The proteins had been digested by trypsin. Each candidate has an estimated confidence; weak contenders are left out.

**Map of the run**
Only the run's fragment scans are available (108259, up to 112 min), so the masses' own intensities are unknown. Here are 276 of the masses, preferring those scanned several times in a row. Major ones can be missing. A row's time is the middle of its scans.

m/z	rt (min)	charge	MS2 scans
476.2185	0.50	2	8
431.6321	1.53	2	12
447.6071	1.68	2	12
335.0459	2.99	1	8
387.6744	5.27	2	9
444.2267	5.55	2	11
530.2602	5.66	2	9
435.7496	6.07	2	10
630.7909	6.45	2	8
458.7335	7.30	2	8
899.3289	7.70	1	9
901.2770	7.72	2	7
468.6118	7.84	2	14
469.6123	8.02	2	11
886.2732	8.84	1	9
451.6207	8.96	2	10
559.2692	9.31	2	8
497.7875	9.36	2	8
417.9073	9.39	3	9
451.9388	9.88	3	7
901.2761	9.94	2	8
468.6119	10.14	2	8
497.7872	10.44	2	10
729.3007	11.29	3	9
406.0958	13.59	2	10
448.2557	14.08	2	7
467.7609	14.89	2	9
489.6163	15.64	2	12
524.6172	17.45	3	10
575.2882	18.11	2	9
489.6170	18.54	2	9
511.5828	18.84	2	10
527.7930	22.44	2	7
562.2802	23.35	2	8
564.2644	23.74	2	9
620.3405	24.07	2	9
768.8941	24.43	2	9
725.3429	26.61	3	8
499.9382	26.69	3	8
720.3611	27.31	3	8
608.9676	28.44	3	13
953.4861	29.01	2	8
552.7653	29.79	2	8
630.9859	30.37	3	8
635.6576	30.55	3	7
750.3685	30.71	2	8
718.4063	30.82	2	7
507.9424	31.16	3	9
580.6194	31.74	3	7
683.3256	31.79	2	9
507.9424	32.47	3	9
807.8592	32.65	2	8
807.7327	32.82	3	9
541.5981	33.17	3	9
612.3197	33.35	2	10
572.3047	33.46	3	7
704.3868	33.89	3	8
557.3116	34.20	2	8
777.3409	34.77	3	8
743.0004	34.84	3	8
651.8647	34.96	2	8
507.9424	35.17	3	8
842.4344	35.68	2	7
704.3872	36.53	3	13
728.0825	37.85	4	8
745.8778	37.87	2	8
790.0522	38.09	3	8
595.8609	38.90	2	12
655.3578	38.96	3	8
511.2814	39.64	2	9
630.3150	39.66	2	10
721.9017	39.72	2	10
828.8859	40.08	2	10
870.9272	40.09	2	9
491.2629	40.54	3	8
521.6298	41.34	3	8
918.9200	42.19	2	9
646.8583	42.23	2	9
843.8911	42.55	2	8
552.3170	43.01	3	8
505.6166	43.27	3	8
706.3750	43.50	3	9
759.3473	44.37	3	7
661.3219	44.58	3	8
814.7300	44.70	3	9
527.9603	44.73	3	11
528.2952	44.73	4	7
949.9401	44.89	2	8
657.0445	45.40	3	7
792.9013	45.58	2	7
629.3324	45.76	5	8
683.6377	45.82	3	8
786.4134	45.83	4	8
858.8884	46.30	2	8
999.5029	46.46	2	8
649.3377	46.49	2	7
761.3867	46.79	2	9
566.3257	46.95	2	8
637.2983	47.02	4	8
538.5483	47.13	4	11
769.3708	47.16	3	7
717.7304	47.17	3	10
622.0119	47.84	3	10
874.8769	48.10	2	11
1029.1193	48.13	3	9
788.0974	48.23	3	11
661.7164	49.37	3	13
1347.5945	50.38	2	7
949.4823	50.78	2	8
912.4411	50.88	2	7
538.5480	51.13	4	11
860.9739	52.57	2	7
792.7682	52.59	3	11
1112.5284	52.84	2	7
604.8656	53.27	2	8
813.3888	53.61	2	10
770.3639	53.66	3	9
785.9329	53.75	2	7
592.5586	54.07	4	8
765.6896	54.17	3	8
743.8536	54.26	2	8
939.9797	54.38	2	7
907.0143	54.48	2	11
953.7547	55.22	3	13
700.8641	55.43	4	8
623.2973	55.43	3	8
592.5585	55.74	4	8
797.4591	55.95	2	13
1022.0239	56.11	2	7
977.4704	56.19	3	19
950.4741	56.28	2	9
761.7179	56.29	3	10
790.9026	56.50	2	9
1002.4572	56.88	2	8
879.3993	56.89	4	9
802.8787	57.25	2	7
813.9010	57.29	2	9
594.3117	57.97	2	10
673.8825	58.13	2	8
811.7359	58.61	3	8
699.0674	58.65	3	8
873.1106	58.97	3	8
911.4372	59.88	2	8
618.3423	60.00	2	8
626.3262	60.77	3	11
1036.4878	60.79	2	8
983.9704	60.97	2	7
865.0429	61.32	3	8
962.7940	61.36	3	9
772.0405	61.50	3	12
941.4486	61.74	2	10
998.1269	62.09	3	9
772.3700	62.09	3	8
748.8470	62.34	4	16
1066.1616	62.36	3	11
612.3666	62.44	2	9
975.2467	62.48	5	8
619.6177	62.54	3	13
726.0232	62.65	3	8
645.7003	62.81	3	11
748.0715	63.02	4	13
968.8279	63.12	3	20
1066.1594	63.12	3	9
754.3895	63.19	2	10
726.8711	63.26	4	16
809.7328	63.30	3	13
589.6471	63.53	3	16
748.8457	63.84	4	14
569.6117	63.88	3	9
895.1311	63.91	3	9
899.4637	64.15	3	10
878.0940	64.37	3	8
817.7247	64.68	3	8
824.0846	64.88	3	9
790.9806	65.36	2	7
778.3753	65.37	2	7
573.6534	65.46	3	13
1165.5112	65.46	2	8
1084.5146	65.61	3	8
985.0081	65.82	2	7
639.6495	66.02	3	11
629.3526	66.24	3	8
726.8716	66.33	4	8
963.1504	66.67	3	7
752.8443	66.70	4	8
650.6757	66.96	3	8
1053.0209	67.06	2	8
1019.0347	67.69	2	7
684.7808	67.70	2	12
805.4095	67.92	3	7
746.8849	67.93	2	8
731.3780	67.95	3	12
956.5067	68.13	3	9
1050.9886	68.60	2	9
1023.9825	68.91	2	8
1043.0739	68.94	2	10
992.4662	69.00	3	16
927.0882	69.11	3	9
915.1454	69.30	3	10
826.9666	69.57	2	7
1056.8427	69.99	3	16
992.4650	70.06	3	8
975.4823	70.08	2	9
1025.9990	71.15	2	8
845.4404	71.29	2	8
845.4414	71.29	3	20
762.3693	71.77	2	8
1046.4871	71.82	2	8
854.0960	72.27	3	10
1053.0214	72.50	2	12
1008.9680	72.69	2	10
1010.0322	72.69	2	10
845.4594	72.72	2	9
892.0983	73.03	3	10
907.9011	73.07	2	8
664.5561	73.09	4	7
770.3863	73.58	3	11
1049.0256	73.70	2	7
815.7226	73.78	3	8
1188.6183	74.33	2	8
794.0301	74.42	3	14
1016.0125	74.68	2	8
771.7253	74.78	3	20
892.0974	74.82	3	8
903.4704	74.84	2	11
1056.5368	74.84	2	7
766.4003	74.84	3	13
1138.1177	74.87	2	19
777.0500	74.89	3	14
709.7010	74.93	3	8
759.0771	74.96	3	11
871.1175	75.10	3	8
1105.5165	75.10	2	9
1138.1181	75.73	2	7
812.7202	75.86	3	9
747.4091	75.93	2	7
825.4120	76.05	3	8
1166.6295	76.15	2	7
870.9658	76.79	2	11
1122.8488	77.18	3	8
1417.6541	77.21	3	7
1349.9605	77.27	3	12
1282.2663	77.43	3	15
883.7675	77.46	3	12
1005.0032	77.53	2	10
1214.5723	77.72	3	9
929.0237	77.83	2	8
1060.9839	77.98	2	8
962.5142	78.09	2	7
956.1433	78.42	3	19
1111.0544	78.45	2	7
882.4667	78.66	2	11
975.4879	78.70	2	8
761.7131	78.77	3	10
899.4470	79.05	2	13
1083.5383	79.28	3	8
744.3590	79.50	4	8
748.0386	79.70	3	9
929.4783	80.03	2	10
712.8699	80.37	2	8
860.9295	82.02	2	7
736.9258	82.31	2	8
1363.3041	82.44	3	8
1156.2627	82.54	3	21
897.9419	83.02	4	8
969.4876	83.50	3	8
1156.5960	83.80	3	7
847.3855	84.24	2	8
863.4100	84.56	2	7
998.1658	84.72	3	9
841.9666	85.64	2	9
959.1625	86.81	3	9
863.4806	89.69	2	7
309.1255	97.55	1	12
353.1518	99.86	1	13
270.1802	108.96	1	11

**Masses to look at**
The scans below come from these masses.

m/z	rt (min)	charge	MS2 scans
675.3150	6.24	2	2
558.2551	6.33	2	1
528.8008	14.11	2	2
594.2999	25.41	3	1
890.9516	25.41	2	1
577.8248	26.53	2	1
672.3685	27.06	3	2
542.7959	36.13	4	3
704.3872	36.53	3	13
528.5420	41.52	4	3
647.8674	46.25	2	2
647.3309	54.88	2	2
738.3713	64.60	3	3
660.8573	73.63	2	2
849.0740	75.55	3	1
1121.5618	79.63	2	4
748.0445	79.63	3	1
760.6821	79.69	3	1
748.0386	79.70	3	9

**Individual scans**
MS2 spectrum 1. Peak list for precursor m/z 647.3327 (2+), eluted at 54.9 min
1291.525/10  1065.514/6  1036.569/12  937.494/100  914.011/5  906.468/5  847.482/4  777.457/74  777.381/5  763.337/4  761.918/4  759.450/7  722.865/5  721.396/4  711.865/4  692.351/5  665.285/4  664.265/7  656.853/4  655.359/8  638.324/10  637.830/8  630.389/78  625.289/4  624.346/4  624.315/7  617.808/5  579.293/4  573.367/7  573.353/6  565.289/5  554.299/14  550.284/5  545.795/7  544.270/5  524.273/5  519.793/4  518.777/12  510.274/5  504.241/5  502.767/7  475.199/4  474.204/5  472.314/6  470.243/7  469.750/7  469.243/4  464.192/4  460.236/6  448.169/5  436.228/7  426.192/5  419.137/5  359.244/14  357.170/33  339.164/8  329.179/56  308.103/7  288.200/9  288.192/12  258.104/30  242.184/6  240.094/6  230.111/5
Interpretation: ADAVC(+57.02)FGTLALR [99%]
Marked peaks:
1291.525/10 [unknown]  1065.514/6 [unknown]  1036.569/12 [y9]  937.494/100 [y8]  914.011/5 [unknown]  906.468/5 [unknown]  847.482/4 [unknown]  777.457/74 [y7]  777.381/5 [unknown]  763.337/4 [unknown]  761.918/4 [unknown]  759.450/7 [y7-H2O]  722.865/5 [unknown]  721.396/4 [unknown]  711.865/4 [unknown]  692.351/5 [unknown]  665.285/4 [unknown]  664.265/7 [b6]  656.853/4 [unknown]  655.359/8 [unknown]  638.324/10 [precursor-H2O(2+)]  637.830/8 [unknown]  630.389/78 [y6]  625.289/4 [unknown]  624.346/4 [unknown]  624.315/7 [unknown]  617.808/5 [unknown]  579.293/4 [unknown]  573.367/7 [y5]  573.353/6 [unknown]  565.289/5 [unknown]  554.299/14 [y10(2+)]  550.284/5 [unknown]  545.795/7 [y10-NH3(2+)]  544.270/5 [unknown]  524.273/5 [unknown]  519.793/4 [unknown]  518.777/12 [y9(2+)]  510.274/5 [y9-NH3(2+)]  504.241/5 [unknown]  502.767/7 [unknown]  475.199/4 [unknown]  474.204/5 [unknown]  472.314/6 [y4]  470.243/7 [unknown]  469.750/7 [unknown]  469.243/4 [y8(2+)]  464.192/4 [int VC(+57.02)FG]  460.236/6 [y8-H2O(2+)]  448.169/5 [unknown]  436.228/7 [unknown]  426.192/5 [unknown]  419.137/5 [unknown]  359.244/14 [y3]  357.170/33 [b4]  339.164/8 [b4-H2O]  329.179/56 [a4]  308.103/7 [int C(+57.02)F]  288.200/9 [y2]  288.192/12 [unknown]  258.104/30 [b3]  242.184/6 [unknown]  240.094/6 [b3-H2O]  230.111/5 [a3]

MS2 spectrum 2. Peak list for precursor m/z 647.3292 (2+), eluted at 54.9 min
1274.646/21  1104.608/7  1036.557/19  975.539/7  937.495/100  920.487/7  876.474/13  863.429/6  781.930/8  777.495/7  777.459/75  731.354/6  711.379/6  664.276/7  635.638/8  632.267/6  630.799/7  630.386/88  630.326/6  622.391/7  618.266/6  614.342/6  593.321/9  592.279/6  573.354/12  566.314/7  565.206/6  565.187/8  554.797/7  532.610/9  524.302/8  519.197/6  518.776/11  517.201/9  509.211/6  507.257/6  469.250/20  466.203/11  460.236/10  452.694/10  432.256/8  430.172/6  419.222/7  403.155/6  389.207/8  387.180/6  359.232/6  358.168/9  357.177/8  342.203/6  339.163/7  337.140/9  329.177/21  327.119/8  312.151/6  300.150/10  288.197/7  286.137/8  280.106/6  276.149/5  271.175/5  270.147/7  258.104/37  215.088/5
Same precursor as scan 1 and at about the same time. Shared peaks include that scan's b4, b6, y6, y7, y8, y8(2+), y9 and y9(2+).
Interpretation: ADAVC(+57.02)FGTLALR [90%]
Marked peaks:
1274.646/21 [unknown]  1104.608/7 [unknown]  1036.557/19 [y9]  975.539/7 [unknown]  937.495/100 [y8]  920.487/7 [unknown]  876.474/13 [unknown]  863.429/6 [unknown]  781.930/8 [unknown]  777.495/7 [unknown]  777.459/75 [y7]  731.354/6 [unknown]  711.379/6 [unknown]  664.276/7 [b6]  635.638/8 [unknown]  632.267/6 [unknown]  630.799/7 [unknown]  630.386/88 [y6]  630.326/6 [unknown]  622.391/7 [unknown]  618.266/6 [unknown]  614.342/6 [unknown]  593.321/9 [unknown]  592.279/6 [unknown]  573.354/12 [unknown]  566.314/7 [unknown]  565.206/6 [unknown]  565.187/8 [unknown]  554.797/7 [unknown]  532.610/9 [unknown]  524.302/8 [unknown]  519.197/6 [unknown]  518.776/11 [y9(2+)]  517.201/9 [b5]  509.211/6 [unknown]  507.257/6 [unknown]  469.250/20 [y8(2+)]  466.203/11 [unknown]  460.236/10 [y8-H2O(2+)]  452.694/10 [unknown]  432.256/8 [unknown]  430.172/6 [unknown]  419.222/7 [unknown]  403.155/6 [unknown]  389.207/8 [unknown]  387.180/6 [unknown]  359.232/6 [unknown]  358.168/9 [unknown]  357.177/8 [b4]  342.203/6 [unknown]  339.163/7 [b4-H2O]  337.140/9 [unknown]  329.177/21 [unknown]  327.119/8 [unknown]  312.151/6 [unknown]  300.150/10 [unknown]  288.197/7 [unknown]  286.137/8 [int DAV]  280.106/6 [unknown]  276.149/5 [unknown]  271.175/5 [y2-NH3]  270.147/7 [unknown]  258.104/37 [b3]  215.088/5 [unknown]

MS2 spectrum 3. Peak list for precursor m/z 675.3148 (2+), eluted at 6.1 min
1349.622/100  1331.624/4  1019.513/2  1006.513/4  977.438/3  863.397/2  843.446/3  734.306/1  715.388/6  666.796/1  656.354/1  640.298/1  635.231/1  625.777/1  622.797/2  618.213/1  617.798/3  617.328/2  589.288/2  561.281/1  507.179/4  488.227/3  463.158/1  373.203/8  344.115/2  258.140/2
Interpretation: DGGNYQVKDPEK [99%]
Marked peaks:
1349.622/100 [precursor]  1331.624/4 [unknown]  1019.513/2 [unknown]  1006.513/4 [y8]  977.438/3 [unknown]  863.397/2 [unknown]  843.446/3 [y7]  734.306/1 [b7]  715.388/6 [y6]  666.796/1 [precursor-NH3(2+)]  656.354/1 [unknown]  640.298/1 [unknown]  635.231/1 [b6]  625.777/1 [unknown]  622.797/2 [unknown]  618.213/1 [b6-NH3]  617.798/3 [y11(2+)]  617.328/2 [unknown]  589.288/2 [y10(2+)]  561.281/1 [unknown]  507.179/4 [b5]  488.227/3 [y4]  463.158/1 [unknown]  373.203/8 [y3]  344.115/2 [b4]  258.140/2 [y2-H2O]

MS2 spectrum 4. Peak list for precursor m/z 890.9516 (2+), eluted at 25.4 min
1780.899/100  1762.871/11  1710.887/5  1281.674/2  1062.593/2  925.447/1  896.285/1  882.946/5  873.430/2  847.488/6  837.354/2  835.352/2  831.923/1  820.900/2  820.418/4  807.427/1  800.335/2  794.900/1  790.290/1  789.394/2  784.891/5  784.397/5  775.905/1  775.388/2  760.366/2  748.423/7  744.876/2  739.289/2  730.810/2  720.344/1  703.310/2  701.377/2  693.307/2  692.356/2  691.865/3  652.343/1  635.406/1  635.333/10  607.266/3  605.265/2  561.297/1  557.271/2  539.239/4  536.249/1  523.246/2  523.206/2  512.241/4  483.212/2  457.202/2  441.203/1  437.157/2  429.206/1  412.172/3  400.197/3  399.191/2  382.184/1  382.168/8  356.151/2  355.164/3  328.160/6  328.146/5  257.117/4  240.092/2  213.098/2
Interpretation: AAANATGYDVVLGTDSKK [99%]
Marked peaks:
1780.899/100 [precursor]  1762.871/11 [unknown]  1710.887/5 [unknown]  1281.674/2 [y12]  1062.593/2 [unknown]  925.447/1 [unknown]  896.285/1 [unknown]  882.946/5 [unknown]  873.430/2 [unknown]  847.488/6 [y8]  837.354/2 [unknown]  835.352/2 [b9]  831.923/1 [unknown]  820.900/2 [unknown]  820.418/4 [unknown]  807.427/1 [unknown]  800.335/2 [unknown]  794.900/1 [unknown]  790.290/1 [unknown]  789.394/2 [unknown]  784.891/5 [y15(2+) 13C]  784.397/5 [y15(2+)]  775.905/1 [unknown]  775.388/2 [y15-H2O(2+)]  760.366/2 [unknown]  748.423/7 [y7]  744.876/2 [unknown]  739.289/2 [unknown]  730.810/2 [unknown]  720.344/1 [b8]  703.310/2 [b8-NH3]  701.377/2 [unknown]  693.307/2 [unknown]  692.356/2 [unknown]  691.865/3 [y13(2+)]  652.343/1 [unknown]  635.406/1 [unknown]  635.333/10 [y6]  607.266/3 [unknown]  605.265/2 [unknown]  561.297/1 [y5-NH3]  557.271/2 [b7]  539.239/4 [unknown]  536.249/1 [unknown]  523.246/2 [unknown]  523.206/2 [unknown]  512.241/4 [unknown]  483.212/2 [b6-NH3]  457.202/2 [unknown]  441.203/1 [unknown]  437.157/2 [unknown]  429.206/1 [unknown]  412.172/3 [unknown]  400.197/3 [unknown]  399.191/2 [b5]  382.184/1 [unknown]  382.168/8 [b5-NH3]  356.151/2 [unknown]  355.164/3 [unknown]  328.160/6 [b4]  328.146/5 [unknown]  257.117/4 [unknown]  240.092/2 [unknown]  213.098/2 [unknown]

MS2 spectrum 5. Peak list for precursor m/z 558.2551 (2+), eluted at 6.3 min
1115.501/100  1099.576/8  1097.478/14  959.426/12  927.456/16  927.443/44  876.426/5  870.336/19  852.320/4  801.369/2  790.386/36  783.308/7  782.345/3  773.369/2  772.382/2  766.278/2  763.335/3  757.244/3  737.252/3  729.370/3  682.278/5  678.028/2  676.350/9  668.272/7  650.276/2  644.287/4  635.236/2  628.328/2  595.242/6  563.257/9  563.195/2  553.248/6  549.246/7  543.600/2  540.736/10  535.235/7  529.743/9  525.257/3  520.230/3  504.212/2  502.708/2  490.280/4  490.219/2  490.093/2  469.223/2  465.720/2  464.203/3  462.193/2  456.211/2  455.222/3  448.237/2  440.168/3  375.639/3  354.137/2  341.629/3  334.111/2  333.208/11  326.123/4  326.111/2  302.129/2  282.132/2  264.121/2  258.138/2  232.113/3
Interpretation: GMHNLDDSVK [99%]
Marked peaks:
1115.501/100 [precursor]  1099.576/8 [unknown]  1097.478/14 [unknown]  959.426/12 [unknown]  927.456/16 [y8]  927.443/44 [unknown]  876.426/5 [unknown]  870.336/19 [b8]  852.320/4 [b8-H2O]  801.369/2 [unknown]  790.386/36 [y7]  783.308/7 [b7]  782.345/3 [unknown]  773.369/2 [y7-NH3]  772.382/2 [y7-H2O]  766.278/2 [b7-NH3]  763.335/3 [unknown]  757.244/3 [unknown]  737.252/3 [unknown]  729.370/3 [unknown]  682.278/5 [unknown]  678.028/2 [unknown]  676.350/9 [y6]  668.272/7 [b6]  650.276/2 [b6-H2O]  644.287/4 [unknown]  635.236/2 [unknown]  628.328/2 [unknown]  595.242/6 [unknown]  563.257/9 [y5]  563.195/2 [unknown]  553.248/6 [b5]  549.246/7 [precursor-H2O(2+)]  543.600/2 [unknown]  540.736/10 [unknown]  535.235/7 [b5-H2O]  529.743/9 [y9(2+)]  525.257/3 [a5]  520.230/3 [unknown]  504.212/2 [unknown]  502.708/2 [unknown]  490.280/4 [unknown]  490.219/2 [unknown]  490.093/2 [unknown]  469.223/2 [unknown]  465.720/2 [unknown]  464.203/3 [unknown]  462.193/2 [unknown]  456.211/2 [unknown]  455.222/3 [y8-H2O(2+)]  448.237/2 [y4]  440.168/3 [b4]  375.639/3 [unknown]  354.137/2 [unknown]  341.629/3 [unknown]  334.111/2 [unknown]  333.208/11 [y3]  326.123/4 [b3]  326.111/2 [unknown]  302.129/2 [unknown]  282.132/2 [y5(2+)]  264.121/2 [unknown]  258.138/2 [unknown]  232.113/3 [unknown]

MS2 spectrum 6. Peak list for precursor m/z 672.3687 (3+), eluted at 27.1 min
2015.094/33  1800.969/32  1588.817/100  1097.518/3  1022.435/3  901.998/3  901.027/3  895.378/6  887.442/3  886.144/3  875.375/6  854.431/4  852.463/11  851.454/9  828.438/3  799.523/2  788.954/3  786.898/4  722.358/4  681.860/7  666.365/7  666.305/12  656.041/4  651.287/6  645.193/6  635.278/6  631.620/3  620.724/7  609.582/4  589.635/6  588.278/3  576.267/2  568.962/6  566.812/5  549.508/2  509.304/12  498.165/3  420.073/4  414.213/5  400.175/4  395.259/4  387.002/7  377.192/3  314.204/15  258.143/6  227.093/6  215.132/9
Interpretation: TIVLPETEDKRTLAATEK [90%]
Marked peaks:
2015.094/33 [precursor]  1800.969/32 [y16]  1588.817/100 [y14]  1097.518/3 [unknown]  1022.435/3 [unknown]  901.998/3 [unknown]  901.027/3 [unknown]  895.378/6 [unknown]  887.442/3 [unknown]  886.144/3 [unknown]  875.375/6 [unknown]  854.431/4 [unknown]  852.463/11 [unknown]  851.454/9 [y15(2+)]  828.438/3 [unknown]  799.523/2 [unknown]  788.954/3 [unknown]  786.898/4 [unknown]  722.358/4 [unknown]  681.860/7 [y12(2+)]  666.365/7 [precursor-H2O(3+)]  666.305/12 [unknown]  656.041/4 [unknown]  651.287/6 [unknown]  645.193/6 [unknown]  635.278/6 [unknown]  631.620/3 [unknown]  620.724/7 [unknown]  609.582/4 [unknown]  589.635/6 [unknown]  588.278/3 [unknown]  576.267/2 [unknown]  568.962/6 [unknown]  566.812/5 [y10(2+)]  549.508/2 [unknown]  509.304/12 [y9(2+)]  498.165/3 [unknown]  420.073/4 [unknown]  414.213/5 [unknown]  400.175/4 [unknown]  395.259/4 [unknown]  387.002/7 [unknown]  377.192/3 [unknown]  314.204/15 [b3]  258.143/6 [y2-H2O]  227.093/6 [unknown]  215.132/9 [unknown]

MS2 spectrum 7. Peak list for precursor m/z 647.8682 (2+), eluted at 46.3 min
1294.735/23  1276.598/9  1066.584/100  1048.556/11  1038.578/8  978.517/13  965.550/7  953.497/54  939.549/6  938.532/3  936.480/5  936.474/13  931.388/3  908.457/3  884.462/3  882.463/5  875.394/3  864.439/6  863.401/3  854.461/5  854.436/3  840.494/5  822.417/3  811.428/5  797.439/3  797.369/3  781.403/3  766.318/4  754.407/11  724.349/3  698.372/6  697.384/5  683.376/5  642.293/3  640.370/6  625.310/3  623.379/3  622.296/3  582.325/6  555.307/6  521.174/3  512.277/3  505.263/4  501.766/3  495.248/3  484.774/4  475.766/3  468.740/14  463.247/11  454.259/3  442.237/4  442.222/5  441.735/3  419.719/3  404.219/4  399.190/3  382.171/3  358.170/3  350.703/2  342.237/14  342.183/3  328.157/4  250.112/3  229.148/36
Interpretation: TPDKLQQAALPL [99%]
Marked peaks:
1294.735/23 [precursor]  1276.598/9 [unknown]  1066.584/100 [b10]  1048.556/11 [unknown]  1038.578/8 [unknown]  978.517/13 [unknown]  965.550/7 [unknown]  953.497/54 [b9]  939.549/6 [unknown]  938.532/3 [unknown]  936.480/5 [b9-NH3]  936.474/13 [unknown]  931.388/3 [unknown]  908.457/3 [unknown]  884.462/3 [unknown]  882.463/5 [b8]  875.394/3 [unknown]  864.439/6 [b8-H2O]  863.401/3 [unknown]  854.461/5 [unknown]  854.436/3 [unknown]  840.494/5 [unknown]  822.417/3 [unknown]  811.428/5 [b7]  797.439/3 [unknown]  797.369/3 [unknown]  781.403/3 [unknown]  766.318/4 [unknown]  754.407/11 [unknown]  724.349/3 [unknown]  698.372/6 [unknown]  697.384/5 [unknown]  683.376/5 [b6]  642.293/3 [unknown]  640.370/6 [unknown]  625.310/3 [unknown]  623.379/3 [unknown]  622.296/3 [unknown]  582.325/6 [b11(2+)]  555.307/6 [b5]  521.174/3 [unknown]  512.277/3 [unknown]  505.263/4 [unknown]  501.766/3 [unknown]  495.248/3 [unknown]  484.774/4 [unknown]  475.766/3 [unknown]  468.740/14 [b9-NH3(2+)]  463.247/11 [unknown]  454.259/3 [unknown]  442.237/4 [unknown]  442.222/5 [b4]  441.735/3 [b8(2+)]  419.719/3 [unknown]  404.219/4 [unknown]  399.190/3 [unknown]  382.171/3 [unknown]  358.170/3 [unknown]  350.703/2 [unknown]  342.237/14 [y3]  342.183/3 [b6(2+)]  328.157/4 [unknown]  250.112/3 [unknown]  229.148/36 [unknown]

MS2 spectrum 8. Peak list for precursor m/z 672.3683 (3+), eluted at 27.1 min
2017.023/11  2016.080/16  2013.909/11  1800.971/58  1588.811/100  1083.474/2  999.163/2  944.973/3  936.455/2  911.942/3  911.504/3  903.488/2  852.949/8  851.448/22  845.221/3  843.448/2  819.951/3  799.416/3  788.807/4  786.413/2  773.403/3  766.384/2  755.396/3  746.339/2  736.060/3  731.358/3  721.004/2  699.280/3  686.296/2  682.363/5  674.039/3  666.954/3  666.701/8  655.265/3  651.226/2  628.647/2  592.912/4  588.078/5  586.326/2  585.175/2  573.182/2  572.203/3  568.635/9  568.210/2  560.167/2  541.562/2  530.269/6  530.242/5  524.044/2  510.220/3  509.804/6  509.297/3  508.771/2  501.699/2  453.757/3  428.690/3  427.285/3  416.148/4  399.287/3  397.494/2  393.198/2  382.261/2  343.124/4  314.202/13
The same precursor as scan 6 and at about the same time. Recurring here: scan 6's b3, y9(2+), y14, y15(2+) and y16.
Interpretation: TIVLPETEDKRTLAATEK [90%]
Marked peaks:
2017.023/11 [unknown]  2016.080/16 [unknown]  2013.909/11 [unknown]  1800.971/58 [y16]  1588.811/100 [y14]  1083.474/2 [unknown]  999.163/2 [unknown]  944.973/3 [unknown]  936.455/2 [unknown]  911.942/3 [unknown]  911.504/3 [unknown]  903.488/2 [unknown]  852.949/8 [unknown]  851.448/22 [y15(2+)]  845.221/3 [unknown]  843.448/2 [unknown]  819.951/3 [b15(2+)]  799.416/3 [unknown]  788.807/4 [unknown]  786.413/2 [y14-NH3(2+)]  773.403/3 [unknown]  766.384/2 [unknown]  755.396/3 [unknown]  746.339/2 [unknown]  736.060/3 [unknown]  731.358/3 [unknown]  721.004/2 [unknown]  699.280/3 [unknown]  686.296/2 [unknown]  682.363/5 [unknown]  674.039/3 [unknown]  666.954/3 [unknown]  666.701/8 [precursor-NH3(3+)]  655.265/3 [unknown]  651.226/2 [unknown]  628.647/2 [unknown]  592.912/4 [unknown]  588.078/5 [unknown]  586.326/2 [unknown]  585.175/2 [unknown]  573.182/2 [unknown]  572.203/3 [unknown]  568.635/9 [unknown]  568.210/2 [unknown]  560.167/2 [unknown]  541.562/2 [unknown]  530.269/6 [unknown]  530.242/5 [unknown]  524.044/2 [unknown]  510.220/3 [unknown]  509.804/6 [unknown]  509.297/3 [y9(2+)]  508.771/2 [unknown]  501.699/2 [unknown]  453.757/3 [unknown]  428.690/3 [unknown]  427.285/3 [b4]  416.148/4 [unknown]  399.287/3 [unknown]  397.494/2 [unknown]  393.198/2 [unknown]  382.261/2 [unknown]  343.124/4 [unknown]  314.202/13 [b3]

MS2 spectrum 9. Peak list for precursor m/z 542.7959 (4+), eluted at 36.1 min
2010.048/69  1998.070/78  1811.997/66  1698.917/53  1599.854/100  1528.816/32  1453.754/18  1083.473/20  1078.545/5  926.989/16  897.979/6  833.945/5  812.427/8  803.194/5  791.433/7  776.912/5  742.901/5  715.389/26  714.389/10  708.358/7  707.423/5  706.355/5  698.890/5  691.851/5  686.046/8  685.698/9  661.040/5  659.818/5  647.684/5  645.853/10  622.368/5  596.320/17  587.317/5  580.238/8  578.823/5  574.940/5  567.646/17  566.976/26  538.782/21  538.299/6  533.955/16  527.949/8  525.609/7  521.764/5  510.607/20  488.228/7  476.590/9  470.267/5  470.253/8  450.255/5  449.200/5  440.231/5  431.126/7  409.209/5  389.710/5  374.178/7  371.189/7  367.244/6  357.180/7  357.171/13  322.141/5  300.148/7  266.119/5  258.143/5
Interpretation: (+57.02)-LGELVATHVIPRPHTDVEK [50%]; alternatively LGE(+57.02)LVATHVIPRPHTDVEK [15%]
Same sequence; the site is what is uncertain.
Marked peaks for the first candidate:
2010.048/69 [unknown]  1998.070/78 [y18]  1811.997/66 [y16]  1698.917/53 [y15]  1599.854/100 [y14]  1528.816/32 [y13]  1453.754/18 [unknown]  1083.473/20 [unknown]  1078.545/5 [y9]  926.989/16 [unknown]  897.979/6 [y16-NH3(2+)]  833.945/5 [unknown]  812.427/8 [unknown]  803.194/5 [unknown]  791.433/7 [y14-H2O(2+)]  776.912/5 [unknown]  742.901/5 [unknown]  715.389/26 [unknown]  714.389/10 [y12(2+)]  708.358/7 [unknown]  707.423/5 [unknown]  706.355/5 [unknown]  698.890/5 [unknown]  691.851/5 [unknown]  686.046/8 [unknown]  685.698/9 [unknown]  661.040/5 [unknown]  659.818/5 [unknown]  647.684/5 [y17(3+)]  645.853/10 [y11(2+)]  622.368/5 [unknown]  596.320/17 [y10(2+)]  587.317/5 [y10-H2O(2+)]  580.238/8 [unknown]  578.823/5 [unknown]  574.940/5 [unknown]  567.646/17 [unknown]  566.976/26 [y15(3+)]  538.782/21 [unknown]  538.299/6 [precursor-H2O(4+)]  533.955/16 [y14(3+)]  527.949/8 [unknown]  525.609/7 [unknown]  521.764/5 [unknown]  510.607/20 [unknown]  488.228/7 [unknown]  476.590/9 [y12(3+)]  470.267/5 [b4]  470.253/8 [unknown]  450.255/5 [unknown]  449.200/5 [unknown]  440.231/5 [unknown]  431.126/7 [unknown]  409.209/5 [unknown]  389.710/5 [unknown]  374.178/7 [unknown]  371.189/7 [unknown]  367.244/6 [int IPR]  357.180/7 [b3]  357.171/13 [unknown]  322.141/5 [unknown]  300.148/7 [unknown]  266.119/5 [unknown]  258.143/5 [y2-H2O]

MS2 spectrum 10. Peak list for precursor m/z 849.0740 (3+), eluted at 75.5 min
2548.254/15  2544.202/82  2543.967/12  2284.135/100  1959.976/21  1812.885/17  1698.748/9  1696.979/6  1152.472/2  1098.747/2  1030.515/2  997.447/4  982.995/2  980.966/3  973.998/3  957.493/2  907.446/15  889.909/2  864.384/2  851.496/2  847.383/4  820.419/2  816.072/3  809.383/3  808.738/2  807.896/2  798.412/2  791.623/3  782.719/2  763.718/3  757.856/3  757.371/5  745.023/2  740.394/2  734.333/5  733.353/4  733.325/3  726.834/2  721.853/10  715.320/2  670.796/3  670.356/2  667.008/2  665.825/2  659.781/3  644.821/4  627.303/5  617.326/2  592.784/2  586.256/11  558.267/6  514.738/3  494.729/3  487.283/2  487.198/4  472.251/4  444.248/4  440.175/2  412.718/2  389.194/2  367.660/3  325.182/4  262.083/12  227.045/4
Interpretation: TC(+57.02)PQVFPTTAPGNFTWLDDLHK [90%]
Marked peaks:
2548.254/15 [unknown]  2544.202/82 [unknown]  2543.967/12 [unknown]  2284.135/100 [y20]  1959.976/21 [y17]  1812.885/17 [y16]  1698.748/9 [unknown]  1696.979/6 [unknown]  1152.472/2 [unknown]  1098.747/2 [unknown]  1030.515/2 [unknown]  997.447/4 [unknown]  982.995/2 [unknown]  980.966/3 [unknown]  973.998/3 [unknown]  957.493/2 [unknown]  907.446/15 [unknown]  889.909/2 [unknown]  864.384/2 [unknown]  851.496/2 [unknown]  847.383/4 [unknown]  820.419/2 [unknown]  816.072/3 [unknown]  809.383/3 [unknown]  808.738/2 [unknown]  807.896/2 [y14(2+)]  798.412/2 [unknown]  791.623/3 [unknown]  782.719/2 [unknown]  763.718/3 [unknown]  757.856/3 [unknown]  757.371/5 [y13(2+)]  745.023/2 [unknown]  740.394/2 [y6]  734.333/5 [unknown]  733.353/4 [unknown]  733.325/3 [b6]  726.834/2 [unknown]  721.853/10 [y12(2+)]  715.320/2 [b6-H2O]  670.796/3 [unknown]  670.356/2 [int PQVFPT]  667.008/2 [unknown]  665.825/2 [unknown]  659.781/3 [unknown]  644.821/4 [y10(2+)]  627.303/5 [y5]  617.326/2 [unknown]  592.784/2 [unknown]  586.256/11 [b5]  558.267/6 [a5]  514.738/3 [unknown]  494.729/3 [unknown]  487.283/2 [unknown]  487.198/4 [b4]  472.251/4 [int PQVF]  444.248/4 [unknown]  440.175/2 [unknown]  412.718/2 [unknown]  389.194/2 [unknown]  367.660/3 [unknown]  325.182/4 [unknown]  262.083/12 [b2]  227.045/4 [unknown]

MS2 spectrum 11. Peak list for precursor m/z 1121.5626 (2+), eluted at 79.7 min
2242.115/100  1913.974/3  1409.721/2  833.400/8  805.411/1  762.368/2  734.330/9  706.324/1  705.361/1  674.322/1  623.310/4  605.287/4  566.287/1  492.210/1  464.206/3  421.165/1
Interpretation: AAADYLEVPLYHYLGGFNTK [90%]
Marked peaks:
2242.115/100 [precursor]  1913.974/3 [y16]  1409.721/2 [y12]  833.400/8 [b8]  805.411/1 [unknown]  762.368/2 [unknown]  734.330/9 [b7]  706.324/1 [unknown]  705.361/1 [y12(2+)]  674.322/1 [int PLYHY]  623.310/4 [y6]  605.287/4 [b6]  566.287/1 [y5]  492.210/1 [b5]  464.206/3 [unknown]  421.165/1 [unknown]

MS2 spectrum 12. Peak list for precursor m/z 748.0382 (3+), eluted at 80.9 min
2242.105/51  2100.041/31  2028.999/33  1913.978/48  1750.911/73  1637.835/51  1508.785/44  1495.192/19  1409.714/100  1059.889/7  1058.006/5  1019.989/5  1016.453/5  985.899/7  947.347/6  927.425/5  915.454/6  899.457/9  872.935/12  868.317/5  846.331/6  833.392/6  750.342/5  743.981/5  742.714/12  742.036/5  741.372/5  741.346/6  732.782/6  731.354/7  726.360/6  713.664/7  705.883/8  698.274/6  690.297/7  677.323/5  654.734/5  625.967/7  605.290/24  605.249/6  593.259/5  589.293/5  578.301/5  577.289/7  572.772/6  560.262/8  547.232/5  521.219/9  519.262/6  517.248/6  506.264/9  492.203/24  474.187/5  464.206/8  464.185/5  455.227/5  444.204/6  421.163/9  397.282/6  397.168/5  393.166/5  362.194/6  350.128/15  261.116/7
Same neutral mass as scan 11, in a different charge state. The peaks in common include scan 11's b5, b6, b8, y12 and y16.
Interpretation: AAADYLEVPLYHYLGGFNTK [90%]
Marked peaks:
2242.105/51 [precursor]  2100.041/31 [y18]  2028.999/33 [y17]  1913.978/48 [y16]  1750.911/73 [y15]  1637.835/51 [y14]  1508.785/44 [y13]  1495.192/19 [unknown]  1409.714/100 [y12]  1059.889/7 [unknown]  1058.006/5 [unknown]  1019.989/5 [unknown]  1016.453/5 [unknown]  985.899/7 [unknown]  947.347/6 [unknown]  927.425/5 [unknown]  915.454/6 [unknown]  899.457/9 [y8]  872.935/12 [unknown]  868.317/5 [unknown]  846.331/6 [unknown]  833.392/6 [b8]  750.342/5 [unknown]  743.981/5 [unknown]  742.714/12 [unknown]  742.036/5 [precursor-H2O(3+)]  741.372/5 [unknown]  741.346/6 [unknown]  732.782/6 [unknown]  731.354/7 [unknown]  726.360/6 [unknown]  713.664/7 [unknown]  705.883/8 [unknown]  698.274/6 [unknown]  690.297/7 [unknown]  677.323/5 [unknown]  654.734/5 [unknown]  625.967/7 [unknown]  605.290/24 [b6]  605.249/6 [unknown]  593.259/5 [unknown]  589.293/5 [unknown]  578.301/5 [unknown]  577.289/7 [unknown]  572.772/6 [unknown]  560.262/8 [unknown]  547.232/5 [unknown]  521.219/9 [int DYLE]  519.262/6 [unknown]  517.248/6 [unknown]  506.264/9 [unknown]  492.203/24 [b5]  474.187/5 [unknown]  464.206/8 [unknown]  464.185/5 [unknown]  455.227/5 [unknown]  444.204/6 [unknown]  421.163/9 [unknown]  397.282/6 [unknown]  397.168/5 [unknown]  393.166/5 [unknown]  362.194/6 [unknown]  350.128/15 [unknown]  261.116/7 [unknown]

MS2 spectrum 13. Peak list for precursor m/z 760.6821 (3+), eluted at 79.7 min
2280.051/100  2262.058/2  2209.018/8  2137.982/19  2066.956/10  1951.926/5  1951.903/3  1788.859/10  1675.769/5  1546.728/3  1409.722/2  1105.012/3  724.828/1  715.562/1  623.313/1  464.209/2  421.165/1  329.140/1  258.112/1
Interpretation: AAADYLEVPLYHYLGGFNTK with a calcium ion in place of two protons (+37.947 Da) (unlocalised) [40%]
Marked peaks:
2280.051/100 [precursor]  2262.058/2 [unknown]  2209.018/8 [y19]  2137.982/19 [y18]  2066.956/10 [y17]  1951.926/5 [y16]  1951.903/3 [unknown]  1788.859/10 [y15]  1675.769/5 [y14]  1546.728/3 [unknown]  1409.722/2 [y12]  1105.012/3 [y19(2+)]  724.828/1 [unknown]  715.562/1 [unknown]  623.313/1 [y6]  464.209/2 [unknown]  421.165/1 [unknown]  329.140/1 [b4]  258.112/1 [unknown]

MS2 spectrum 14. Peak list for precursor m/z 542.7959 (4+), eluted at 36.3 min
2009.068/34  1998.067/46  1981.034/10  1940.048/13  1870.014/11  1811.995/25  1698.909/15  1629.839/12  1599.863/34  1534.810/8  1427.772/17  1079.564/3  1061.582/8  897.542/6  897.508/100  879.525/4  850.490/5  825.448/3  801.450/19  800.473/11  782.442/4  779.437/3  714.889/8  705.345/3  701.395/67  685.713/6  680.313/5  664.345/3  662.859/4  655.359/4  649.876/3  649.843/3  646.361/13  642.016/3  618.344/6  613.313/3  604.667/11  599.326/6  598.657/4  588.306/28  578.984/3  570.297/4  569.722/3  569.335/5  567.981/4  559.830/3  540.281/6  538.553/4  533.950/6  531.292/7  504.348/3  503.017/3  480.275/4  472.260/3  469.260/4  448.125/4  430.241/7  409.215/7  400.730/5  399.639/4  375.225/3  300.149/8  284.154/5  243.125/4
Interpretation: unidentified

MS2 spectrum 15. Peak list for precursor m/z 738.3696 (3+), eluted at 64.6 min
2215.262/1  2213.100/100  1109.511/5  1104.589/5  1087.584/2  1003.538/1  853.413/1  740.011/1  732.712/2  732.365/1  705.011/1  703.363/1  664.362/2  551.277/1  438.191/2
Interpretation: PPAGDILPNKTPC(+57.02)YITGWGR [90%]
Marked peaks:
2215.262/1 [unknown]  2213.100/100 [precursor]  1109.511/5 [y9]  1104.589/5 [b11]  1087.584/2 [b11-NH3]  1003.538/1 [b10]  853.413/1 [unknown]  740.011/1 [unknown]  732.712/2 [precursor-NH3(3+)]  732.365/1 [precursor-H2O(3+)]  705.011/1 [unknown]  703.363/1 [unknown]  664.362/2 [b7]  551.277/1 [b6]  438.191/2 [b5]

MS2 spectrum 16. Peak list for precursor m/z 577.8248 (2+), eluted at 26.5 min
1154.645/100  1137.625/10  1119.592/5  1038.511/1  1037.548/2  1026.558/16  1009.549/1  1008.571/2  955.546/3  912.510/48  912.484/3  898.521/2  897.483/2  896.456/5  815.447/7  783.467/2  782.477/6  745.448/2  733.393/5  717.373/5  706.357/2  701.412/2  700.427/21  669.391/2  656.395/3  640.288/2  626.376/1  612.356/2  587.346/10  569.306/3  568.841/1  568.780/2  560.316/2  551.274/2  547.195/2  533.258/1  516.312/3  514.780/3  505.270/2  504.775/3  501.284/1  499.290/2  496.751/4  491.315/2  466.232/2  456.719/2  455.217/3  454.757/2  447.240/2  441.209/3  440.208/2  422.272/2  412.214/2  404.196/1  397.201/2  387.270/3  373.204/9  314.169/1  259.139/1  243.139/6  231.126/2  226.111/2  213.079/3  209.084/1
Interpretation: KNPDIAELVR [99%]
Marked peaks:
1154.645/100 [precursor]  1137.625/10 [unknown]  1119.592/5 [unknown]  1038.511/1 [unknown]  1037.548/2 [unknown]  1026.558/16 [y9]  1009.549/1 [unknown]  1008.571/2 [unknown]  955.546/3 [unknown]  912.510/48 [y8]  912.484/3 [unknown]  898.521/2 [unknown]  897.483/2 [unknown]  896.456/5 [unknown]  815.447/7 [y7]  783.467/2 [unknown]  782.477/6 [unknown]  745.448/2 [unknown]  733.393/5 [unknown]  717.373/5 [unknown]  706.357/2 [unknown]  701.412/2 [unknown]  700.427/21 [y6]  669.391/2 [unknown]  656.395/3 [unknown]  640.288/2 [unknown]  626.376/1 [unknown]  612.356/2 [unknown]  587.346/10 [y5]  569.306/3 [precursor-NH3(2+)]  568.841/1 [unknown]  568.780/2 [unknown]  560.316/2 [unknown]  551.274/2 [b5-NH3]  547.195/2 [unknown]  533.258/1 [unknown]  516.312/3 [y4]  514.780/3 [unknown]  505.270/2 [y9-NH3(2+)]  504.775/3 [y9-H2O(2+)]  501.284/1 [unknown]  499.290/2 [y4-NH3]  496.751/4 [unknown]  491.315/2 [unknown]  466.232/2 [unknown]  456.719/2 [unknown]  455.217/3 [b4]  454.757/2 [unknown]  447.240/2 [unknown]  441.209/3 [unknown]  440.208/2 [int NPDI]  422.272/2 [unknown]  412.214/2 [unknown]  404.196/1 [unknown]  397.201/2 [unknown]  387.270/3 [y3]  373.204/9 [unknown]  314.169/1 [int IAE]  259.139/1 [unknown]  243.139/6 [b2]  231.126/2 [unknown]  226.111/2 [unknown]  213.079/3 [unknown]  209.084/1 [unknown]

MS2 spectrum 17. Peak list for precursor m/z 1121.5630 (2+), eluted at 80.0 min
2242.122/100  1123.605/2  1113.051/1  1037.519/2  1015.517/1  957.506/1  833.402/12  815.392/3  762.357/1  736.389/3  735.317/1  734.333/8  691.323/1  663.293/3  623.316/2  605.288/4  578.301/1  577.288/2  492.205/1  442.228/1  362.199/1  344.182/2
The same precursor as scan 11 and at about the same time. The peaks in common include that scan's b5, b6, b7, b8 and y6.
Interpretation: AAADYLEVPLYHYLGGFNTK [90%]
Marked peaks:
2242.122/100 [unknown]  1123.605/2 [unknown]  1113.051/1 [precursor-NH3(2+)]  1037.519/2 [unknown]  1015.517/1 [unknown]  957.506/1 [y16(2+)]  833.402/12 [b8]  815.392/3 [b8-H2O]  762.357/1 [unknown]  736.389/3 [y7]  735.317/1 [unknown]  734.333/8 [b7]  691.323/1 [unknown]  663.293/3 [unknown]  623.316/2 [y6]  605.288/4 [b6]  578.301/1 [unknown]  577.288/2 [unknown]  492.205/1 [b5]  442.228/1 [unknown]  362.199/1 [y3]  344.182/2 [unknown]

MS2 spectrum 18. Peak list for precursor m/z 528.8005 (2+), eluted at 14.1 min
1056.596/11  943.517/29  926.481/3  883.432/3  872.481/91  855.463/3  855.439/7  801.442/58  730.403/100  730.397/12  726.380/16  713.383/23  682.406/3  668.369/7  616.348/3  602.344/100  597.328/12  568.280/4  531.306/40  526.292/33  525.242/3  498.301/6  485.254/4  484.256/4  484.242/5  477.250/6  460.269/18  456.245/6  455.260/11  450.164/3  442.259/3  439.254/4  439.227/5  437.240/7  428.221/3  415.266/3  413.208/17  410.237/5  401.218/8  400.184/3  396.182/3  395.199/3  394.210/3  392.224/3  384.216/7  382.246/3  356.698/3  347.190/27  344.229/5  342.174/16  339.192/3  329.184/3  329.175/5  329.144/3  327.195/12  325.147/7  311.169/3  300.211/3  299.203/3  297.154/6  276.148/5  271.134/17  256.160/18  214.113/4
Interpretation: LAAAQAAIAEK [99%]
Marked peaks:
1056.596/11 [precursor]  943.517/29 [y10]  926.481/3 [y10-NH3]  883.432/3 [unknown]  872.481/91 [y9]  855.463/3 [y9-NH3]  855.439/7 [unknown]  801.442/58 [y8]  730.403/100 [y7]  730.397/12 [unknown]  726.380/16 [unknown]  713.383/23 [y7-NH3]  682.406/3 [unknown]  668.369/7 [unknown]  616.348/3 [unknown]  602.344/100 [y6]  597.328/12 [b7]  568.280/4 [unknown]  531.306/40 [y5]  526.292/33 [b6]  525.242/3 [unknown]  498.301/6 [a6]  485.254/4 [unknown]  484.256/4 [unknown]  484.242/5 [unknown]  477.250/6 [unknown]  460.269/18 [y4]  456.245/6 [unknown]  455.260/11 [b5]  450.164/3 [unknown]  442.259/3 [y4-H2O]  439.254/4 [unknown]  439.227/5 [unknown]  437.240/7 [b5-H2O]  428.221/3 [y9-NH3(2+)]  415.266/3 [unknown]  413.208/17 [unknown]  410.237/5 [unknown]  401.218/8 [y8(2+)]  400.184/3 [unknown]  396.182/3 [unknown]  395.199/3 [unknown]  394.210/3 [unknown]  392.224/3 [y8-H2O(2+)]  384.216/7 [unknown]  382.246/3 [unknown]  356.698/3 [y7-H2O(2+)]  347.190/27 [y3]  344.229/5 [unknown]  342.174/16 [int AAAQ]  339.192/3 [unknown]  329.184/3 [y3-H2O]  329.175/5 [unknown]  329.144/3 [unknown]  327.195/12 [b4]  325.147/7 [unknown]  311.169/3 [unknown]  300.211/3 [unknown]  299.203/3 [a4]  297.154/6 [unknown]  276.148/5 [y2]  271.134/17 [unknown]  256.160/18 [b3]  214.113/4 [unknown]

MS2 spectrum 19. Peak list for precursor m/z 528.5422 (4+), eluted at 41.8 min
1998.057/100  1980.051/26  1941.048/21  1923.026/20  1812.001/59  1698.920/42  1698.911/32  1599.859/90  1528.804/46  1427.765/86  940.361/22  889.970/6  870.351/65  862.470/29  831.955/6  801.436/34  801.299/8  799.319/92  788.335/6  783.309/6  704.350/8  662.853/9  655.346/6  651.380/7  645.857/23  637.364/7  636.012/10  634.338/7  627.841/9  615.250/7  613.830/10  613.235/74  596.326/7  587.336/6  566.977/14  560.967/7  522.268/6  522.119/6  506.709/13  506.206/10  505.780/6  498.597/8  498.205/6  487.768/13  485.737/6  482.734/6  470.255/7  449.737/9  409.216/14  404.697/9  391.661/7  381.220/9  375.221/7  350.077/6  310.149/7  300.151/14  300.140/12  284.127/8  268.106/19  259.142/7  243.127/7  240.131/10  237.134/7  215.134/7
Interpretation: LGELVATHVIPRPHTDVEK [99%]
Marked peaks:
1998.057/100 [y18]  1980.051/26 [y18-H2O]  1941.048/21 [y17]  1923.026/20 [y17-H2O]  1812.001/59 [y16]  1698.920/42 [y15]  1698.911/32 [unknown]  1599.859/90 [y14]  1528.804/46 [y13]  1427.765/86 [y12]  940.361/22 [unknown]  889.970/6 [unknown]  870.351/65 [unknown]  862.470/29 [unknown]  831.955/6 [unknown]  801.436/34 [unknown]  801.299/8 [unknown]  799.319/92 [unknown]  788.335/6 [unknown]  783.309/6 [unknown]  704.350/8 [unknown]  662.853/9 [unknown]  655.346/6 [unknown]  651.380/7 [unknown]  645.857/23 [y11(2+)]  637.364/7 [unknown]  636.012/10 [unknown]  634.338/7 [unknown]  627.841/9 [unknown]  615.250/7 [unknown]  613.830/10 [unknown]  613.235/74 [unknown]  596.326/7 [y10(2+)]  587.336/6 [unknown]  566.977/14 [y15(3+)]  560.967/7 [unknown]  522.268/6 [unknown]  522.119/6 [unknown]  506.709/13 [unknown]  506.206/10 [unknown]  505.780/6 [unknown]  498.597/8 [unknown]  498.205/6 [unknown]  487.768/13 [unknown]  485.737/6 [unknown]  482.734/6 [unknown]  470.255/7 [unknown]  449.737/9 [unknown]  409.216/14 [int VATH]  404.697/9 [y7-NH3(2+)]  391.661/7 [unknown]  381.220/9 [unknown]  375.221/7 [y3]  350.077/6 [unknown]  310.149/7 [int ATH]  300.151/14 [b3]  300.140/12 [unknown]  284.127/8 [unknown]  268.106/19 [unknown]  259.142/7 [unknown]  243.127/7 [unknown]  240.131/10 [unknown]  237.134/7 [int HV]  215.134/7 [unknown]

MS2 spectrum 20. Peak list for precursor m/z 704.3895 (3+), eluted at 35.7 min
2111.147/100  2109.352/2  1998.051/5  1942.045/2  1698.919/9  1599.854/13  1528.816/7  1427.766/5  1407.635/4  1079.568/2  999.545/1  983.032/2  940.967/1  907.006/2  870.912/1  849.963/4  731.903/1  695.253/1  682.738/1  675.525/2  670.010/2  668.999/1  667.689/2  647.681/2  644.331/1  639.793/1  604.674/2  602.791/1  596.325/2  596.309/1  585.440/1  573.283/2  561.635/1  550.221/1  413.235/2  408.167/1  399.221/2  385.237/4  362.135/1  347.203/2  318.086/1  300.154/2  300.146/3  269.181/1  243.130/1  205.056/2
Same neutral mass as scan 19, in a different charge state, but 6 min earlier. Shared peaks include scan 19's b3, y10(2+), y12, y13, y14, y15 and y18.
Interpretation: LGELVATHVIPRPHTDVEK [90%]
Marked peaks:
2111.147/100 [precursor]  2109.352/2 [unknown]  1998.051/5 [y18]  1942.045/2 [unknown]  1698.919/9 [y15]  1599.854/13 [y14]  1528.816/7 [y13]  1427.766/5 [y12]  1407.635/4 [unknown]  1079.568/2 [unknown]  999.545/1 [y18(2+)]  983.032/2 [b18(2+)]  940.967/1 [unknown]  907.006/2 [unknown]  870.912/1 [unknown]  849.963/4 [y15(2+)]  731.903/1 [unknown]  695.253/1 [unknown]  682.738/1 [unknown]  675.525/2 [unknown]  670.010/2 [unknown]  668.999/1 [unknown]  667.689/2 [unknown]  647.681/2 [unknown]  644.331/1 [unknown]  639.793/1 [unknown]  604.674/2 [y16(3+)]  602.791/1 [unknown]  596.325/2 [y10(2+)]  596.309/1 [unknown]  585.440/1 [unknown]  573.283/2 [y5-H2O]  561.635/1 [unknown]  550.221/1 [unknown]  413.235/2 [b4]  408.167/1 [unknown]  399.221/2 [int GELV]  385.237/4 [unknown]  362.135/1 [unknown]  347.203/2 [unknown]  318.086/1 [unknown]  300.154/2 [b3]  300.146/3 [unknown]  269.181/1 [unknown]  243.130/1 [unknown]  205.056/2 [unknown]

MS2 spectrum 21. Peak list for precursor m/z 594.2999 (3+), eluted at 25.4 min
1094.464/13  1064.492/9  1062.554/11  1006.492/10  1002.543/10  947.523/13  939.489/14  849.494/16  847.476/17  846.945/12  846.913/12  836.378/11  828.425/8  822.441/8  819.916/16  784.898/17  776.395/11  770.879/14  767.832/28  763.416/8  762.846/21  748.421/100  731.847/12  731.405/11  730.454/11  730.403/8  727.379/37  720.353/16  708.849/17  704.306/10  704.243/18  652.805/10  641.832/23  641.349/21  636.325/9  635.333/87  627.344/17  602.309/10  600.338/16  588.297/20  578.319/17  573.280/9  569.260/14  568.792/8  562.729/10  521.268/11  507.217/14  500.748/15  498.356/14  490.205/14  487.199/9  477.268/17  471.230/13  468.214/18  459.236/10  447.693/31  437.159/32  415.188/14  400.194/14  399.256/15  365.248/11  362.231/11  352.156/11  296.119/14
Same neutral mass as scan 4, at another charge and at about the same time. The peaks in common include scan 4's y6, y7 and y8.
Interpretation: AAANATGYDVVLGTDSKK [90%]
Marked peaks:
1094.464/13 [unknown]  1064.492/9 [unknown]  1062.554/11 [unknown]  1006.492/10 [unknown]  1002.543/10 [unknown]  947.523/13 [unknown]  939.489/14 [unknown]  849.494/16 [unknown]  847.476/17 [y8]  846.945/12 [unknown]  846.913/12 [y17-NH3(2+)]  836.378/11 [unknown]  828.425/8 [unknown]  822.441/8 [unknown]  819.916/16 [y16(2+)]  784.898/17 [unknown]  776.395/11 [unknown]  770.879/14 [unknown]  767.832/28 [unknown]  763.416/8 [unknown]  762.846/21 [unknown]  748.421/100 [y7]  731.847/12 [unknown]  731.405/11 [y7-NH3]  730.454/11 [unknown]  730.403/8 [y7-H2O]  727.379/37 [y14(2+)]  720.353/16 [unknown]  708.849/17 [unknown]  704.306/10 [unknown]  704.243/18 [unknown]  652.805/10 [unknown]  641.832/23 [unknown]  641.349/21 [y12(2+)]  636.325/9 [unknown]  635.333/87 [y6]  627.344/17 [unknown]  602.309/10 [unknown]  600.338/16 [unknown]  588.297/20 [precursor-H2O(3+)]  578.319/17 [y5]  573.280/9 [unknown]  569.260/14 [unknown]  568.792/8 [unknown]  562.729/10 [unknown]  521.268/11 [unknown]  507.217/14 [unknown]  500.748/15 [unknown]  498.356/14 [unknown]  490.205/14 [unknown]  487.199/9 [unknown]  477.268/17 [y4]  471.230/13 [unknown]  468.214/18 [unknown]  459.236/10 [unknown]  447.693/31 [unknown]  437.159/32 [unknown]  415.188/14 [unknown]  400.194/14 [unknown]  399.256/15 [unknown]  365.248/11 [unknown]  362.231/11 [unknown]  352.156/11 [unknown]  296.119/14 [unknown]

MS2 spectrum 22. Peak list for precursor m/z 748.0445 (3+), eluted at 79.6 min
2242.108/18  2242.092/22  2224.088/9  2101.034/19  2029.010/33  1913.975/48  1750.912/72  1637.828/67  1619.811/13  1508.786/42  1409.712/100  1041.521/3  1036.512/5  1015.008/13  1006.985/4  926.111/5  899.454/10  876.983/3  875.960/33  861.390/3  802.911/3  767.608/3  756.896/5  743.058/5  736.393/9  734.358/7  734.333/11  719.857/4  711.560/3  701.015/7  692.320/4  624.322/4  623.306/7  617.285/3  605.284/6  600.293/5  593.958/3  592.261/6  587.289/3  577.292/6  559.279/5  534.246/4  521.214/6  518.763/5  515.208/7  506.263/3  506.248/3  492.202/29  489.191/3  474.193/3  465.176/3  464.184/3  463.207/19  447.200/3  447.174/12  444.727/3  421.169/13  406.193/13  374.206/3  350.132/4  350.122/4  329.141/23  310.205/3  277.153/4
The same neutral mass as scan 17, at another charge and at about the same time. Recurring here: scan 17's b5, b6, b7, y6 and y7.
Interpretation: AAADYLEVPLYHYLGGFNTK [99%]
Marked peaks:
2242.108/18 [precursor]  2242.092/22 [unknown]  2224.088/9 [unknown]  2101.034/19 [unknown]  2029.010/33 [y17]  1913.975/48 [y16]  1750.912/72 [y15]  1637.828/67 [y14]  1619.811/13 [b14]  1508.786/42 [y13]  1409.712/100 [y12]  1041.521/3 [y18-H2O(2+)]  1036.512/5 [y9]  1015.008/13 [y17(2+)]  1006.985/4 [unknown]  926.111/5 [unknown]  899.454/10 [y8]  876.983/3 [unknown]  875.960/33 [y15(2+)]  861.390/3 [unknown]  802.911/3 [unknown]  767.608/3 [unknown]  756.896/5 [unknown]  743.058/5 [unknown]  736.393/9 [y7]  734.358/7 [unknown]  734.333/11 [b7]  719.857/4 [unknown]  711.560/3 [unknown]  701.015/7 [unknown]  692.320/4 [unknown]  624.322/4 [unknown]  623.306/7 [y6]  617.285/3 [unknown]  605.284/6 [b6]  600.293/5 [y10(2+)]  593.958/3 [unknown]  592.261/6 [unknown]  587.289/3 [b6-H2O]  577.292/6 [unknown]  559.279/5 [unknown]  534.246/4 [unknown]  521.214/6 [unknown]  518.763/5 [y9(2+)]  515.208/7 [unknown]  506.263/3 [unknown]  506.248/3 [unknown]  492.202/29 [b5]  489.191/3 [unknown]  474.193/3 [b5-H2O]  465.176/3 [unknown]  464.184/3 [unknown]  463.207/19 [unknown]  447.200/3 [unknown]  447.174/12 [unknown]  444.727/3 [unknown]  421.169/13 [int AADY]  406.193/13 [int YLE]  374.206/3 [int PLY]  350.132/4 [int ADY]  350.122/4 [unknown]  329.141/23 [b4]  310.205/3 [unknown]  277.153/4 [int YL]

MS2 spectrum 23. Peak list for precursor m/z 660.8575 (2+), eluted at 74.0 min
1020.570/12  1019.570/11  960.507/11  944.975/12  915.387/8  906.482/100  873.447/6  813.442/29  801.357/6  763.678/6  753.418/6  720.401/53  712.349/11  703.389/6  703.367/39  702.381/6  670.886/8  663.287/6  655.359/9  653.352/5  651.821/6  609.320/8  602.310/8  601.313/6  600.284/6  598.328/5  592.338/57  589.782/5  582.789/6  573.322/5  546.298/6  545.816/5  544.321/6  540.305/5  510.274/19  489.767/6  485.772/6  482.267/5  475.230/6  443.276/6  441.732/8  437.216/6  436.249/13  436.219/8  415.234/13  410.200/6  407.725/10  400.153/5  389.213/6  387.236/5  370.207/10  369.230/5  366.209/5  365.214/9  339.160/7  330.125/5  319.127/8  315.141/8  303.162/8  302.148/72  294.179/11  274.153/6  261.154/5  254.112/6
Interpretation: GMLLWQGVAAFK [99%]
Marked peaks:
1020.570/12 [y9 13C]  1019.570/11 [y9]  960.507/11 [unknown]  944.975/12 [unknown]  915.387/8 [unknown]  906.482/100 [y8]  873.447/6 [unknown]  813.442/29 [unknown]  801.357/6 [unknown]  763.678/6 [unknown]  753.418/6 [unknown]  720.401/53 [y7]  712.349/11 [b6-NH3]  703.389/6 [unknown]  703.367/39 [y7-NH3]  702.381/6 [unknown]  670.886/8 [unknown]  663.287/6 [unknown]  655.359/9 [unknown]  653.352/5 [unknown]  651.821/6 [unknown]  609.320/8 [unknown]  602.310/8 [unknown]  601.313/6 [b5]  600.284/6 [unknown]  598.328/5 [unknown]  592.338/57 [y6]  589.782/5 [unknown]  582.789/6 [unknown]  573.322/5 [unknown]  546.298/6 [unknown]  545.816/5 [unknown]  544.321/6 [unknown]  540.305/5 [unknown]  510.274/19 [y9(2+)]  489.767/6 [unknown]  485.772/6 [unknown]  482.267/5 [unknown]  475.230/6 [unknown]  443.276/6 [unknown]  441.732/8 [unknown]  437.216/6 [unknown]  436.249/13 [y4]  436.219/8 [unknown]  415.234/13 [b4]  410.200/6 [unknown]  407.725/10 [unknown]  400.153/5 [unknown]  389.213/6 [int VAAF]  387.236/5 [unknown]  370.207/10 [unknown]  369.230/5 [unknown]  366.209/5 [unknown]  365.214/9 [y3]  339.160/7 [unknown]  330.125/5 [unknown]  319.127/8 [unknown]  315.141/8 [int WQ]  303.162/8 [unknown]  302.148/72 [b3]  294.179/11 [y2]  274.153/6 [a3]  261.154/5 [unknown]  254.112/6 [unknown]

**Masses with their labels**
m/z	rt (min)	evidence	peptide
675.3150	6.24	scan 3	DGGNYQVKDPEK
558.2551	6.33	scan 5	GMHNLDDSVK
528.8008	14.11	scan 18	LAAAQAAIAEK
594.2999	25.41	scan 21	AAANATGYDVVLGTDSKK
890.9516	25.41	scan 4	AAANATGYDVVLGTDSKK
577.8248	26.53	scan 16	KNPDIAELVR
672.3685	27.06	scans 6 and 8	TIVLPETEDKRTLAATEK
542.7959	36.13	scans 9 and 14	(+57.02)-LGELVATHVIPRPHTDVEK (only a guess)
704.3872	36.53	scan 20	LGELVATHVIPRPHTDVEK
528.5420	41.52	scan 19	LGELVATHVIPRPHTDVEK
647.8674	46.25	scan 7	TPDKLQQAALPL
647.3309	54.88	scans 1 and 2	ADAVC(+57.02)FGTLALR
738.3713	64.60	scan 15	PPAGDILPNKTPC(+57.02)YITGWGR
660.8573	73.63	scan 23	GMLLWQGVAAFK
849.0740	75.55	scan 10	TC(+57.02)PQVFPTTAPGNFTWLDDLHK
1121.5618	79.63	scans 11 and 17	AAADYLEVPLYHYLGGFNTK
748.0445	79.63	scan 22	AAADYLEVPLYHYLGGFNTK
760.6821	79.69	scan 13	AAADYLEVPLYHYLGGFNTK, carrying a calcium ion in place of two protons (+37.947 Da) at an undetermined site (only a guess)
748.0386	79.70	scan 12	AAADYLEVPLYHYLGGFNTK